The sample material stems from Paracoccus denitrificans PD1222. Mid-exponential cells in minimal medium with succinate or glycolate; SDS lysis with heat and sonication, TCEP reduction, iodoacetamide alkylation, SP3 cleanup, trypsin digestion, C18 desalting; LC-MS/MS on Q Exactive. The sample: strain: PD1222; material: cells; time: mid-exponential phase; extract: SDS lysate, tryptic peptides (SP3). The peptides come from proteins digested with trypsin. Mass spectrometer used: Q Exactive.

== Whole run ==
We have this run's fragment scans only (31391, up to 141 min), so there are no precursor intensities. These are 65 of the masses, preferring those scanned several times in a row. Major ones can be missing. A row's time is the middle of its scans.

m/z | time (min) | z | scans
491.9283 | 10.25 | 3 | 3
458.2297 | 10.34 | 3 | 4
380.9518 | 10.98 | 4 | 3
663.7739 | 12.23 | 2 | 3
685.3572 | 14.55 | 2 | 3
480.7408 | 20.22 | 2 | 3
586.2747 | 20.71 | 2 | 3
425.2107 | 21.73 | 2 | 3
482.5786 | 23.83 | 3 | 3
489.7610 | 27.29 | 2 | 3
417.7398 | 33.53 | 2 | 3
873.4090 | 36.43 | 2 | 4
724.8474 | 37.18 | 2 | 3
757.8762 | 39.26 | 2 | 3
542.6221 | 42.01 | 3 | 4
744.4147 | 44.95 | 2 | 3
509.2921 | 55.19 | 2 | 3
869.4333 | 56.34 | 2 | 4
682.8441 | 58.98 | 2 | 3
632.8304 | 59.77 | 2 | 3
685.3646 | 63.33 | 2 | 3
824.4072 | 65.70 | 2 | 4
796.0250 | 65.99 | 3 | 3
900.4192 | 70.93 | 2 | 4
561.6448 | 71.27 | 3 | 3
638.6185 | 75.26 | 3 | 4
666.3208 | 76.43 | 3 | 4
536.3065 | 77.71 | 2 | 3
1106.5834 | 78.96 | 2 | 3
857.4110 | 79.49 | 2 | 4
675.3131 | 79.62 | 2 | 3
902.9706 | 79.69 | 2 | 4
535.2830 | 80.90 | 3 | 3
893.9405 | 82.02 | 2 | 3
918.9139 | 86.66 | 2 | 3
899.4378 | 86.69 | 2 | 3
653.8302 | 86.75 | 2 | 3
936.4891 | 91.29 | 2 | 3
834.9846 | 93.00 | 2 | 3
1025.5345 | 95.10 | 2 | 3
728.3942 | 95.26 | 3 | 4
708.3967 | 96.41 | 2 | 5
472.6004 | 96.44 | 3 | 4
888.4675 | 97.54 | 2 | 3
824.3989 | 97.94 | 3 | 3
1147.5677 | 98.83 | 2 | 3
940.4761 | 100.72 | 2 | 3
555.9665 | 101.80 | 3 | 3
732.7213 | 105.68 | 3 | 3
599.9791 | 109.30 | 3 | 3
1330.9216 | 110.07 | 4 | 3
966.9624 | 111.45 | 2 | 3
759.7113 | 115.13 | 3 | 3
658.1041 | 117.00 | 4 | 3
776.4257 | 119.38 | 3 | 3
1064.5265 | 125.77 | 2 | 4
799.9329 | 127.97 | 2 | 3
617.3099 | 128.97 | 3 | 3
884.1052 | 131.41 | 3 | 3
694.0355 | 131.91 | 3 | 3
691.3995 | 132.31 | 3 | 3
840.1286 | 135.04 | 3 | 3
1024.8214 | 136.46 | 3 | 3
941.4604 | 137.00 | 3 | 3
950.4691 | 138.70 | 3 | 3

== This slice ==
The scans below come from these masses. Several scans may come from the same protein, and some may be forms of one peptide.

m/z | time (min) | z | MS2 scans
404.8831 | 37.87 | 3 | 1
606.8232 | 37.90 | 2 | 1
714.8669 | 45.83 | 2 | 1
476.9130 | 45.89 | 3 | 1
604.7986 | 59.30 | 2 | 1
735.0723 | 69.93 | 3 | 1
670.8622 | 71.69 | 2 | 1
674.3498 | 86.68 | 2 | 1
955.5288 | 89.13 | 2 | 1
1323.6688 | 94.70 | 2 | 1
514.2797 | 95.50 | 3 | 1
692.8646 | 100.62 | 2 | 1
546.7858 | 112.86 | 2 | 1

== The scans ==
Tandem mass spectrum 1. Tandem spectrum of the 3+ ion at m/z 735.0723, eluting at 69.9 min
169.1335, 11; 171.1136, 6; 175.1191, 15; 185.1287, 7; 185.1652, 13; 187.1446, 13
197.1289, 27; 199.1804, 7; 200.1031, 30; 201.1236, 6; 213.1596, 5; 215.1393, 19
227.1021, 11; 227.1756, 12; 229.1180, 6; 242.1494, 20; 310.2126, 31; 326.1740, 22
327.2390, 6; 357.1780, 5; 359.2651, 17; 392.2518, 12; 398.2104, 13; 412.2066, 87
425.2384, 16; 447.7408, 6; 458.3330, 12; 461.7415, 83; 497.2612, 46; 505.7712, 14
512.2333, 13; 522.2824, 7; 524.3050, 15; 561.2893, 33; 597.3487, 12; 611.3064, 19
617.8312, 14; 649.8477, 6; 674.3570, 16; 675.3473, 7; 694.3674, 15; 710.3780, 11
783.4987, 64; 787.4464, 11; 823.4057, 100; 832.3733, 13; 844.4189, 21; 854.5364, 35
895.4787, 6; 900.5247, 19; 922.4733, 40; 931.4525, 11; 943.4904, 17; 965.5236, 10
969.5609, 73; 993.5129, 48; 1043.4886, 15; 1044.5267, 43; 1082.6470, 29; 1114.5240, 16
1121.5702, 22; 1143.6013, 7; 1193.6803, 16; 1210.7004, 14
Identified fragments:
y3 359.2651
y4 458.3330
y7 783.4987
y7++ 392.2518
y8 854.5364
y9 969.5609
y10 1082.6470
y11 1210.7004
b4 522.2824
b6 694.3674
b7 823.4057
b7++ 412.2066
b8 922.4733
b8++ 461.7415
b9 993.5129
b9++ 497.2612
b10 1121.5702
b10++ 561.2893
b11++ 617.8312
b12++ 675.3473
y11-NH3 1193.6803
y11-NH3++ 597.3487
a9 965.5236
internal VA 171.1136
internal VI-CO 185.1652
internal AQ 200.1031
internal VT 201.1236
internal VI 213.1596
internal PE 227.1021
internal EV 229.1180
internal QL 242.1494
internal PEV 326.1740
internal QLD 357.1780
internal PEVV 425.2384
internal PEVVV 524.3050
Candidate peptides:
  HREVTAEVAQLDAPEVVVIK (0.99)
Source protein: SRPBCC family protein (Pden_1810, A1B313)

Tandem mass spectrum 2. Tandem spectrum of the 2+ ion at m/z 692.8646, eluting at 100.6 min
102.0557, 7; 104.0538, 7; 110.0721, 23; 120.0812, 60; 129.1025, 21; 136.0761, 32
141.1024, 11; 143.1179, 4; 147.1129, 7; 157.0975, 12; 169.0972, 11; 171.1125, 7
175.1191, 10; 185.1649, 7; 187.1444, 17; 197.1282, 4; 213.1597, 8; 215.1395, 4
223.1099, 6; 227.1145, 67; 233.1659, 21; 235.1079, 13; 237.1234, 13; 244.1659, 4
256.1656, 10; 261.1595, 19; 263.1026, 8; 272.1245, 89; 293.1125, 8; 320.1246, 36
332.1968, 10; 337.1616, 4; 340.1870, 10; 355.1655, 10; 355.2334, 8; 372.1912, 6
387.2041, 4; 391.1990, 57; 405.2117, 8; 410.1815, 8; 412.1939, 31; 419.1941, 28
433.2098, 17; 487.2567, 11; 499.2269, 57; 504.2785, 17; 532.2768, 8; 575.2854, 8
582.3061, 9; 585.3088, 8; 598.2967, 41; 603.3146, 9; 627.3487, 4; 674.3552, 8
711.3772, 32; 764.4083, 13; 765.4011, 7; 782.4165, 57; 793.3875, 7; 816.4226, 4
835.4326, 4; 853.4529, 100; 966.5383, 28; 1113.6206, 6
Identified fragments:
y2 227.1145
y4 412.1939
y5 499.2269
y6 598.2967
y7 711.3772
y8 782.4165
y9 853.4529
y10 966.5383
b2 157.0975
b3 272.1245
b4 419.1941
b5 532.2768
b6 603.3146
b7 674.3552
y3-H2O 337.1616
y8-H2O 764.4083
b6-H2O 585.3088
a2 129.1025
a4 391.1990
a5 504.2785
internal LV-CO 185.1649
internal LV 213.1597
internal FI-CO 233.1659
internal DF-CO 235.1079
internal IAA 256.1656
internal FI 261.1595
internal DF 263.1026
internal GDF 320.1246
internal FIA 332.1968
internal AALV 355.2334
internal VSGQ 372.1912
internal SGQH 410.1815
internal GDFI 433.2098
imm H 110.0721
imm F 120.0812
Candidate peptides:
  VGDFIAALVSGQHA (0.99)
Source protein: SRPBCC family protein (Pden_1810, A1B313)

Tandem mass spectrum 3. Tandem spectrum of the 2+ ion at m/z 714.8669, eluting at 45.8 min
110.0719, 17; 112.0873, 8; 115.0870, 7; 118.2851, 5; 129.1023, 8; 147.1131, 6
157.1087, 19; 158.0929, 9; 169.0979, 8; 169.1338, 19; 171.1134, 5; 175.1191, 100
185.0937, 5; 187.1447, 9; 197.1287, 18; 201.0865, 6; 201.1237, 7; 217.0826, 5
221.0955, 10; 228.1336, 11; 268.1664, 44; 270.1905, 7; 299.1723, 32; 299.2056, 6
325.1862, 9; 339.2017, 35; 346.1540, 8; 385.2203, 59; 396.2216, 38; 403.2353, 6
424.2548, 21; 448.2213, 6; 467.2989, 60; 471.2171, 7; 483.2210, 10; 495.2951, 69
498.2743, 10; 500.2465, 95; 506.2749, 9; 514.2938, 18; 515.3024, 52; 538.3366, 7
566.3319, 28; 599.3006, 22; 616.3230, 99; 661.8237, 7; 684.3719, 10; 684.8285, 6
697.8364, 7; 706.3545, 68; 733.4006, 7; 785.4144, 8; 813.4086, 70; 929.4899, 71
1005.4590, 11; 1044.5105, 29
Identified fragments:
y1 175.1191
y6 616.3230
y9 929.4899
y10 1044.5105
b2 270.1905
b3 385.2203
b4 500.2465
b6 684.3719
b7 813.4086
y1-H2O 157.1087
y1-NH3 158.0929
y3-NH3 346.1540
y6-NH3 599.3006
b4-NH3 483.2210
a7 785.4144
precursor-NH3++ 706.3545
internal AE 201.0865
imm R-NH3 112.0873
Candidate peptides:
  RLDDLAEPGVGMR (0.99)
Source protein: SRPBCC family protein (Pden_1810, A1B313)

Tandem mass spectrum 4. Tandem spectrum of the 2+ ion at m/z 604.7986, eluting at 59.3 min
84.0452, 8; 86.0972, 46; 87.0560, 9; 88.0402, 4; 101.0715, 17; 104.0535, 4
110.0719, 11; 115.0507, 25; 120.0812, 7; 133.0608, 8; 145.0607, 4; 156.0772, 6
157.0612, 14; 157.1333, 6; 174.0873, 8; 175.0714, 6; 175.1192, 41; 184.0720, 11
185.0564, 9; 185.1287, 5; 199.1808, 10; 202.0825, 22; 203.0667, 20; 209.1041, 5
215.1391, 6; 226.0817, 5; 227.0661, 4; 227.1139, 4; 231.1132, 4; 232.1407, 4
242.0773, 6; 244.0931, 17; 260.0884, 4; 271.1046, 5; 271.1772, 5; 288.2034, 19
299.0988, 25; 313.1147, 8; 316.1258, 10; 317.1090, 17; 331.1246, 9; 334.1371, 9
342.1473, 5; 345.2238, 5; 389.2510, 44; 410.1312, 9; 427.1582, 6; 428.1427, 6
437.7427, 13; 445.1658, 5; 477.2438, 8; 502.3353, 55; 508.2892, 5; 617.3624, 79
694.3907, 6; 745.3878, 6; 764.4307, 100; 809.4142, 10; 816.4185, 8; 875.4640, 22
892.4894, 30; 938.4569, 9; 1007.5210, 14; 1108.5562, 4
Identified fragments:
y1 175.1192
y2 288.2034
y3 389.2510
y4 502.3353
y5 617.3624
y6 764.4307
y7 892.4894
y8 1007.5210
b2 115.0507
b3 202.0825
b4 317.1090
b5 445.1658
y2-NH3 271.1772
y7-NH3 875.4640
y7-H2O++ 437.7427
b3-H2O 184.0720
b4-H2O 299.0988
b5-H2O 427.1582
b5-NH3 428.1427
a2 87.0560
a3 174.0873
internal GS 145.0607
internal SD-CO 175.0714
internal SD-H2O 185.0564
internal SD 203.0667
internal LT 215.1391
internal GSD-H2O 242.0773
internal DQ 244.0931
internal GSD 260.0884
internal SDQ-H2O 313.1147
internal SDQ 331.1246
imm Q-NH3 84.0452
imm L/I 86.0972
imm D 88.0402
imm Q 101.0715
imm F 120.0812
Candidate peptides:
  GGSDQFDLTIR (0.99)
Source protein: SRPBCC family protein (Pden_1810, A1B313)

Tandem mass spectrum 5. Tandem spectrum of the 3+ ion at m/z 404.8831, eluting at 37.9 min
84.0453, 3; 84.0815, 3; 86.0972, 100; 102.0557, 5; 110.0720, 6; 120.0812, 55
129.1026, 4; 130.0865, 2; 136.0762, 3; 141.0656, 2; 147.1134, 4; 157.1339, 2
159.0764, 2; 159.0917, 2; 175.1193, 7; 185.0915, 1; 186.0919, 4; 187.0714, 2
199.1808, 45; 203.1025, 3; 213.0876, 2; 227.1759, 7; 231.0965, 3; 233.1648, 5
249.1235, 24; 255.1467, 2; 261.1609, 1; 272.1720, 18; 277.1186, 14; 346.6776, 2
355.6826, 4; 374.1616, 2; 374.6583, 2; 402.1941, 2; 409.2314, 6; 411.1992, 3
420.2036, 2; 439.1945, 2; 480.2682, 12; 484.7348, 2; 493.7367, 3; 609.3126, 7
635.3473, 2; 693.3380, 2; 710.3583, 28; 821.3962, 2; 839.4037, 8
Identified fragments:
y1 175.1193
y2 272.1720
y3 409.2314
y4 480.2682
y5 609.3126
y6 710.3583
y6++ 355.6826
y7 839.4037
y7++ 420.2036
y8++ 493.7367
b2 227.1759
y2-NH3 255.1467
y6-NH3 693.3380
y6-H2O++ 346.6776
y7-H2O 821.3962
y7-H2O++ 411.1992
y8-H2O++ 484.7348
a2 199.1808
internal ET-CO 203.1025
internal ET-H2O 213.0876
internal ET 231.0965
internal IF-CO 233.1648
internal FE-CO 249.1235
internal IF 261.1609
internal FE 277.1186
internal TEAH 439.1945
imm E-H2O 84.0453
imm L/I 86.0972
imm E 102.0557
imm H 110.0720
imm F 120.0812
Candidate peptides:
  LIFETEAHPR (0.99)
Source protein: SRPBCC family protein (Pden_1810, A1B313)

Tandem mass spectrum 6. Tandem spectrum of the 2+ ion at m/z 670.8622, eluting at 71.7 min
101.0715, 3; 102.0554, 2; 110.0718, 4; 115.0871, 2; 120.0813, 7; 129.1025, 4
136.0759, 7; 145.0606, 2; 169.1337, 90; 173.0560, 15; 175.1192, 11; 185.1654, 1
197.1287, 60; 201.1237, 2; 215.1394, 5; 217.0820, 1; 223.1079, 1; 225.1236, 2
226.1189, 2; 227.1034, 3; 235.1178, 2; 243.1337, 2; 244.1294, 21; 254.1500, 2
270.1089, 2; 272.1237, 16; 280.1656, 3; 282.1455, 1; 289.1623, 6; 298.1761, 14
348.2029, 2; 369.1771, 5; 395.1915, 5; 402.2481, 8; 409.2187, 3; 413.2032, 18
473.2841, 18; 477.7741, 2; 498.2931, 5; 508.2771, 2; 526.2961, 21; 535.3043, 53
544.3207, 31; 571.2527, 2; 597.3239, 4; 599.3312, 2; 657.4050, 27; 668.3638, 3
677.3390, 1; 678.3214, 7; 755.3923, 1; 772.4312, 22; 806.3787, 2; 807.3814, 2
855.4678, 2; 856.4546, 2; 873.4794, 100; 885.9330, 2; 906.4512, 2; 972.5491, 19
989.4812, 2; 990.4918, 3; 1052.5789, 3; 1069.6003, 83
Identified fragments:
y1 175.1192
y2 289.1623
y3 402.2481
y4 473.2841
y5 544.3207
y6 657.4050
y7 772.4312
y8 873.4794
y9 972.5491
y10 1069.6003
y10++ 535.3043
b2 173.0560
b3 272.1237
b4 369.1771
y8-H2O 855.4678
y8-NH3 856.4546
y9-H2O++ 477.7741
y10-H2O++ 526.2961
a2 145.0606
a3 244.1294
internal VP-CO 169.1337
internal VP 197.1287
internal VT 201.1237
internal TD 217.0820
internal GVP 254.1500
internal PVT-H2O 280.1656
internal PVT 298.1761
internal PVTD 413.2032
internal PVTDLA 597.3239
Candidate peptides:
  DGVPVTDLAALNR (0.99)
Source protein: NADH-quinone oxidoreductase subunit N (nuoN, A1B479)
Likely interfering peptide: HPIPPGFGDALVQPGDYAR, charge 3, m/z 669.67; its peaks: b2 235.1178, b3 348.2029, y3 409.2187, b6 599.3312, y6 678.3214, y7 806.3787, b10 989.4812

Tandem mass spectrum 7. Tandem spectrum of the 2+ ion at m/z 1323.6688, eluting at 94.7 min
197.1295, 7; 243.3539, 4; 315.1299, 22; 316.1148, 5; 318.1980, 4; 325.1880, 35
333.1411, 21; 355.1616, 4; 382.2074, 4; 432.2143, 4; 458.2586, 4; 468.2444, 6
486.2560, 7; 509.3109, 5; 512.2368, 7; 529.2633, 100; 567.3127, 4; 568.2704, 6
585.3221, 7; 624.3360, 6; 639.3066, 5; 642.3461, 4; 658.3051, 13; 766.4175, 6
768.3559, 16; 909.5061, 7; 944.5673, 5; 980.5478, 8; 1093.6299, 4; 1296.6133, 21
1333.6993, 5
Identified fragments:
y3 333.1411
y4 432.2143
y5 529.2633
y6 658.3051
y13 1296.6133
b5 486.2560
b6 585.3221
b7 642.3461
b10 909.5061
b11 980.5478
b12 1093.6299
y3-H2O 315.1299
y3-NH3 316.1148
y5-NH3 512.2368
b4-H2O 355.1616
b5-H2O 468.2444
b6-H2O 567.3127
b7-H2O 624.3360
b14-NH3 1333.6993
a5 458.2586
internal PV 197.1295
internal PVQ 325.1880
internal PVQG 382.2074
internal PAEAAQ 568.2704
Candidate peptides:
  AAETLVGPVAAIEQPAEAAQAEPVQGE (0.90)
Source protein: NADH-quinone oxidoreductase subunit N (nuoN, A1B479)

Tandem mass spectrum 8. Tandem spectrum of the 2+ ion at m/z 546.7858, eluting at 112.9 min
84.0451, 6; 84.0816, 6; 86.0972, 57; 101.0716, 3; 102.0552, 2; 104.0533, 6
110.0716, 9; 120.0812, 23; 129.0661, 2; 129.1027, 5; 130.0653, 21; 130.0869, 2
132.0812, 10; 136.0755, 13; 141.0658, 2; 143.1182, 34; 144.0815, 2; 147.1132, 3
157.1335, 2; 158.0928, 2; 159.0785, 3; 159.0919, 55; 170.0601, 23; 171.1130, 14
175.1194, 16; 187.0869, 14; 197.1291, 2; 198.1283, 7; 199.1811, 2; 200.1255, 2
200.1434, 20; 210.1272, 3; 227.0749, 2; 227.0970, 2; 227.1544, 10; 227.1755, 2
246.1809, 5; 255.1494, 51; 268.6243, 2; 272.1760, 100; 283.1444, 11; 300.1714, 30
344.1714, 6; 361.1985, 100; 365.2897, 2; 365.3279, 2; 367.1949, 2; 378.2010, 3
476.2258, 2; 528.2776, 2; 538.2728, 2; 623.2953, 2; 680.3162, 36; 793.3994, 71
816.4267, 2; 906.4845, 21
Identified fragments:
y1 175.1194
y2 361.1985
y3 476.2258
y4 623.2953
y5 680.3162
y6 793.3994
y7 906.4845
b2 300.1714
y1-NH3 158.0928
y2-NH3 344.1714
a2 272.1760
precursor-NH3++ 538.2728
internal IG-CO 143.1182
internal IG 171.1130
internal LI-CO 199.1811
internal LI 227.1755
imm L/I 86.0972
imm F 120.0812
imm W 159.0919
Candidate peptides:
  WLIGFDWR (0.99)
Source protein: SRPBCC family protein (Pden_1810, A1B313)

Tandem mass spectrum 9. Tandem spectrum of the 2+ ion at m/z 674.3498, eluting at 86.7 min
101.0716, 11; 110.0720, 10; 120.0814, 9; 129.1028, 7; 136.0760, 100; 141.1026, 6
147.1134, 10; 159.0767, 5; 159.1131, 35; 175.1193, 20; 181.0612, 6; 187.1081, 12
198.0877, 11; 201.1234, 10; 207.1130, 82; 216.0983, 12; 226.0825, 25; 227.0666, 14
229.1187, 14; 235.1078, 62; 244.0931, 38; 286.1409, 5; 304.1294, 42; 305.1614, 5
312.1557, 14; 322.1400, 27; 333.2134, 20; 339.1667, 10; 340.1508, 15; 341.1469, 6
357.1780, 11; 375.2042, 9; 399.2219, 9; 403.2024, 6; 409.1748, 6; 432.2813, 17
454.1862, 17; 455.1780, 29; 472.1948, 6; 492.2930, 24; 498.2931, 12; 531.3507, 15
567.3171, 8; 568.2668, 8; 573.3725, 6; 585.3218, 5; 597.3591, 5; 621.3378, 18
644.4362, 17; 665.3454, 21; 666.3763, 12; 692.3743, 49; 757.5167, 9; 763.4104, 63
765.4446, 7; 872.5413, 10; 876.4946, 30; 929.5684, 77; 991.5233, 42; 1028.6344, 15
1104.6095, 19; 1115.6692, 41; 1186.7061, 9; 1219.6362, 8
Identified fragments:
y1 175.1193
y4 492.2930
y5 621.3378
y6 692.3743
y7 763.4104
y8 876.4946
y9 991.5233
y10 1104.6095
y11 1219.6362
b2 244.0931
b3 357.1780
y2-NH3 305.1614
b2-H2O 226.0825
b2-NH3 227.0666
b3-H2O 339.1667
b3-NH3 340.1508
b4-NH3 455.1780
b5-NH3 568.2668
a1 101.0716
a2 216.0983
precursor-H2O++ 665.3454
imm F 120.0814
Candidate peptides:
  QDIDLAAEGLFR (0.99)
Source protein: SRPBCC family protein (Pden_1810, A1B313)

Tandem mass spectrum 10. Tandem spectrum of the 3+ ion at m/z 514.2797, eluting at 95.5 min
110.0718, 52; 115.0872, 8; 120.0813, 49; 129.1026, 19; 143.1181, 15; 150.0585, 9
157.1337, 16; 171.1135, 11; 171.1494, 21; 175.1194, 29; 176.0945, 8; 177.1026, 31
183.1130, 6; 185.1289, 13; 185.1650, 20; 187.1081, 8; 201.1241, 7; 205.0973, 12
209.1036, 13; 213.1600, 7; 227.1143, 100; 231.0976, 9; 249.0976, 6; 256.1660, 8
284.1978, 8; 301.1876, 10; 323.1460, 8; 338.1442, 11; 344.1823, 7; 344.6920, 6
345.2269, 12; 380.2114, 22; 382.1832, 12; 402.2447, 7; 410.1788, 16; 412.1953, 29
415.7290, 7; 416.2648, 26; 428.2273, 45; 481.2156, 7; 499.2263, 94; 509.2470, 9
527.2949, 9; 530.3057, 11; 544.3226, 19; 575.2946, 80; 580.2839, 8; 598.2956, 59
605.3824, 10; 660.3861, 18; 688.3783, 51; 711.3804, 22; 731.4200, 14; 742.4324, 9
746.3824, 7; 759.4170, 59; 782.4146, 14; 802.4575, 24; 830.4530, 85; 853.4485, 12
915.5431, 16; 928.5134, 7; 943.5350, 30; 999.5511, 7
Against scan 2, the neutral mass is about 156.10 Da heavier. Recurring here: scan 2's y2, y4, y5, y6, y7, y8 and y9. Moved by the same mass: scan 2's b3 to 428.2273 (b4 here), b4 to 575.2946 (b5 here), b5 to 688.3783 (b6 here), b6 to 759.4170 (b7 here), b7 to 830.4530 (b8 here).
Identified fragments:
y2 227.1143
y4 412.1953
y5 499.2263
y6 598.2956
y7 711.3804
y8 782.4146
y9 853.4485
b4 428.2273
b5 575.2946
b6 688.3783
b6++ 344.6920
b7 759.4170
b7++ 380.2114
b8 830.4530
b8++ 415.7290
b9 943.5350
y2-H2O 209.1036
y3-NH3 338.1442
y5-H2O 481.2156
y6-H2O 580.2839
a6 660.3861
a7 731.4200
a8 802.4575
a9 915.5431
internal IA-CO 157.1337
internal IA 185.1289
internal LV-CO 185.1650
internal VS 187.1081
internal LV 213.1600
internal IAA 256.1660
internal ALV 284.1978
internal GQH 323.1460
internal SGQH 410.1788
imm H 110.0718
imm F 120.0813
Candidate peptides:
  RVGDFIAALVSGQHA (0.99)
Source protein: SRPBCC family protein (Pden_1810, A1B313)

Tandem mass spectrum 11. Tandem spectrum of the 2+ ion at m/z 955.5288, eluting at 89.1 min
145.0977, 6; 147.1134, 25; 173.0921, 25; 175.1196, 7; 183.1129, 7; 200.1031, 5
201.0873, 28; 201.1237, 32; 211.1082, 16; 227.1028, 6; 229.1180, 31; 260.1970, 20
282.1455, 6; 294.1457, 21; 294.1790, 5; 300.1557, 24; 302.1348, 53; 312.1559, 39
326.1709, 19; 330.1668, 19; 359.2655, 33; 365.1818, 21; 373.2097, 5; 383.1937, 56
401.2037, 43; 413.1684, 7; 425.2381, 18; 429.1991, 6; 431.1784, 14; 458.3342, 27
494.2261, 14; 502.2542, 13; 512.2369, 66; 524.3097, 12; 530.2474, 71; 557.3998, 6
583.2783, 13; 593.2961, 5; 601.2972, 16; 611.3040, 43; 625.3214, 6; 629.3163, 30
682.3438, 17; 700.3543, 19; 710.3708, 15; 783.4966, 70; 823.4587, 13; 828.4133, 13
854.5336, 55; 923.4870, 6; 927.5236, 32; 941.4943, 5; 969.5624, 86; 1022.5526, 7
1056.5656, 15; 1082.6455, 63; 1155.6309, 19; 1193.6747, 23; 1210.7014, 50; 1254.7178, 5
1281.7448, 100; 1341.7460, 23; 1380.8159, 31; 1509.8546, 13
Against scan 1, the neutral mass is about 293.15 Da lighter. The peaks in common include scan 1's y3, y4, y7, y8, y9, y10 and y11. Shifted by that mass: that scan's b7 to 530.2474 (b5 here), b8 to 629.3163 (b6 here), b9 to 700.3543 (b7 here), b10 to 828.4133 (b8 here).
Identified fragments:
y1 147.1134
y2 260.1970
y3 359.2655
y4 458.3342
y5 557.3998
y7 783.4966
y8 854.5336
y9 969.5624
y10 1082.6455
y11 1210.7014
y12 1281.7448
y13 1380.8159
y14 1509.8546
b2 229.1180
b3 330.1668
b4 401.2037
b5 530.2474
b6 629.3163
b7 700.3543
b8 828.4133
b9 941.4943
y11-NH3 1193.6747
b2-H2O 211.1082
b3-H2O 312.1559
b4-H2O 383.1937
b5-H2O 512.2369
b6-H2O 611.3040
b7-H2O 682.3438
b9-H2O 923.4870
a2 201.1237
a4 373.2097
a5 502.2542
internal TA-CO 145.0977
internal TA 173.0921
internal AQ 200.1031
internal AE 201.0873
internal PE 227.1028
internal AEV-H2O 282.1455
internal AEV 300.1557
internal TAE 302.1348
internal PEV 326.1709
internal DAPE 413.1684
internal PEVV 425.2381
internal PEVVV 524.3097
Candidate peptides:
  EVTAEVAQLDAPEVVVIK (0.99)
Source protein: SRPBCC family protein (Pden_1810, A1B313)
Likely interfering peptide: GLGNDLSVVEPQTEALIR, charge 2, m/z 956.01; its peaks: y1 175.1196, y8 927.5236, y9 1056.5656, y10 1155.6309, y12 1341.7460

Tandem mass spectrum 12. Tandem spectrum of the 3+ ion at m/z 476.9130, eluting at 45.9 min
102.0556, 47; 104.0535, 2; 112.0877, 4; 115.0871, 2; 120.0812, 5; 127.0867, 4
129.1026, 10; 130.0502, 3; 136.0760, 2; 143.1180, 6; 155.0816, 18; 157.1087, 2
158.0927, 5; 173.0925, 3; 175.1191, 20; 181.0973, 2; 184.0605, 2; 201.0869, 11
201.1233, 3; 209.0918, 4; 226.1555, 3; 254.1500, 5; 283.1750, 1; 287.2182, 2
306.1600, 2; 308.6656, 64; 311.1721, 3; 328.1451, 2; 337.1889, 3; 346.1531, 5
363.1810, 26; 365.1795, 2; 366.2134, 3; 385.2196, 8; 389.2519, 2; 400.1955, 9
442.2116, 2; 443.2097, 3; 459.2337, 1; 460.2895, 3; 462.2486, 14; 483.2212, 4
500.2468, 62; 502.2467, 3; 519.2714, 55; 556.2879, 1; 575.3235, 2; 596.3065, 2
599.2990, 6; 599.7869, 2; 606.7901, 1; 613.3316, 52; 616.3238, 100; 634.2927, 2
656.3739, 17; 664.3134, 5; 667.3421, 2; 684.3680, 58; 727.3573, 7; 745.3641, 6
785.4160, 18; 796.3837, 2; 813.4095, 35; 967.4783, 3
The same neutral mass as scan 3, in a different charge state and at about the same time. Shared peaks include scan 3's b3, b4, b6, b7, y1 and y6.
Identified fragments:
y1 175.1191
y2 306.1600
y3 363.1810
y4 462.2486
y5 519.2714
y6 616.3238
y6++ 308.6656
y7 745.3641
b3 385.2196
b4 500.2468
b5 613.3316
b6 684.3680
b7 813.4095
b9 967.4783
y1-H2O 157.1087
y1-NH3 158.0927
y3-NH3 346.1531
y5-NH3 502.2467
y6-NH3 599.2990
y7-H2O 727.3573
y8-NH3++ 400.1955
b2-NH3++ 127.0867
b4-NH3 483.2212
b5-NH3 596.3065
b6-NH3 667.3421
b7-NH3 796.3837
a6 656.3739
a7 785.4160
internal PG 155.0816
internal AE-CO 173.0925
internal AE 201.0869
internal PGV 254.1500
internal PGVG 311.1721
internal PGVGM 442.2116
imm E 102.0556
imm M 104.0535
imm R-NH3 112.0877
Candidate peptides:
  RLDDLAEPGVGMR (0.99)
Source protein: SRPBCC family protein (Pden_1810, A1B313)

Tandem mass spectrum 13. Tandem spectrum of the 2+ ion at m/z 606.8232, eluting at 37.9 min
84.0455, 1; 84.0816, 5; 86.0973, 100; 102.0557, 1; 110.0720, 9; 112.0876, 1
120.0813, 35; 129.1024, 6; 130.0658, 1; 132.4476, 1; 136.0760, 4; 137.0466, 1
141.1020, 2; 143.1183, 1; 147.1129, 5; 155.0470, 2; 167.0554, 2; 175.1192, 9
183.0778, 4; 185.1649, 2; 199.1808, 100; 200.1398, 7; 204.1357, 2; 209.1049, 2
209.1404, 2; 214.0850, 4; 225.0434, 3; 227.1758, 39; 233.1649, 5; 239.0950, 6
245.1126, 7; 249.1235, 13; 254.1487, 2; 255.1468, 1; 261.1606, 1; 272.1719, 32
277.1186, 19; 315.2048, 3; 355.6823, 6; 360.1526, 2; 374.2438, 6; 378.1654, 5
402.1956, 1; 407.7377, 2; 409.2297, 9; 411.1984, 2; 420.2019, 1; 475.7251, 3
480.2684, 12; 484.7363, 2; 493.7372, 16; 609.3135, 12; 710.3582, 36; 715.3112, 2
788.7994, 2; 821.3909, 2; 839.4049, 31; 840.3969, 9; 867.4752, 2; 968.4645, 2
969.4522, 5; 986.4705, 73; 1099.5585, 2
The same neutral mass as scan 5, at another charge and at about the same time. Recurring here: scan 5's y3, y4, y5, y6, y6++, y7, y7++ and y8++.
Identified fragments:
y1 175.1192
y2 272.1719
y3 409.2297
y4 480.2684
y5 609.3135
y6 710.3582
y6++ 355.6823
y7 839.4049
y7++ 420.2019
y8 986.4705
y8++ 493.7372
y9 1099.5585
b2 227.1758
b3 374.2438
y2-NH3 255.1468
y7-H2O 821.3909
y7-H2O++ 411.1984
y8-H2O 968.4645
y8-NH3 969.4522
y8-H2O++ 484.7363
a2 199.1808
internal AH 209.1049
internal IF-CO 233.1649
internal FE-CO 249.1235
internal IF 261.1606
internal FE 277.1186
internal FET 378.1654
imm E-H2O 84.0455
imm L/I 86.0973
imm E 102.0557
imm H 110.0720
imm R-NH3 112.0876
imm F 120.0813
Candidate peptides:
  LIFETEAHPR (0.99)
Source protein: SRPBCC family protein (Pden_1810, A1B313)

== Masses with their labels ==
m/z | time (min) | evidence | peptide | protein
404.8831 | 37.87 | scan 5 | LIFETEAHPR | SRPBCC family protein (A1B313)
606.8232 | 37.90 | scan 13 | LIFETEAHPR | SRPBCC family protein (A1B313)
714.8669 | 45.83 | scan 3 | RLDDLAEPGVGMR | SRPBCC family protein (A1B313)
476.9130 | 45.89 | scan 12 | RLDDLAEPGVGMR | SRPBCC family protein (A1B313)
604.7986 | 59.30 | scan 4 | GGSDQFDLTIR | SRPBCC family protein (A1B313)
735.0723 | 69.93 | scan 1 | HREVTAEVAQLDAPEVVVIK | SRPBCC family protein (A1B313)
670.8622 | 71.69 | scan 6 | DGVPVTDLAALNR | nuoN
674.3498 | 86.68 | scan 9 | QDIDLAAEGLFR | SRPBCC family protein (A1B313)
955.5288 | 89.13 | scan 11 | EVTAEVAQLDAPEVVVIK | SRPBCC family protein (A1B313)
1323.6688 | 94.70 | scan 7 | AAETLVGPVAAIEQPAEAAQAEPVQGE | nuoN
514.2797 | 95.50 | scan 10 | RVGDFIAALVSGQHA | SRPBCC family protein (A1B313)
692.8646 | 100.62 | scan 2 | VGDFIAALVSGQHA | SRPBCC family protein (A1B313)
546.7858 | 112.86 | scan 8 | WLIGFDWR | SRPBCC family protein (A1B313)

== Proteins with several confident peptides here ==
- Scans 1, 2, 3, 4, 5, 8, 9, 10, 11, 12 and 13: 9 peptides of SRPBCC family protein (Pden_1810, A1B313). These scans cover residues 7-18, 39-59, 62-92, 105-114 and 139-153 of its 153 residues.
- Scans 6 and 7: 2 peptides of NADH-quinone oxidoreductase subunit N (nuoN, A1B479). These scans cover residues 348-360 and 473-499 of its 499 residues.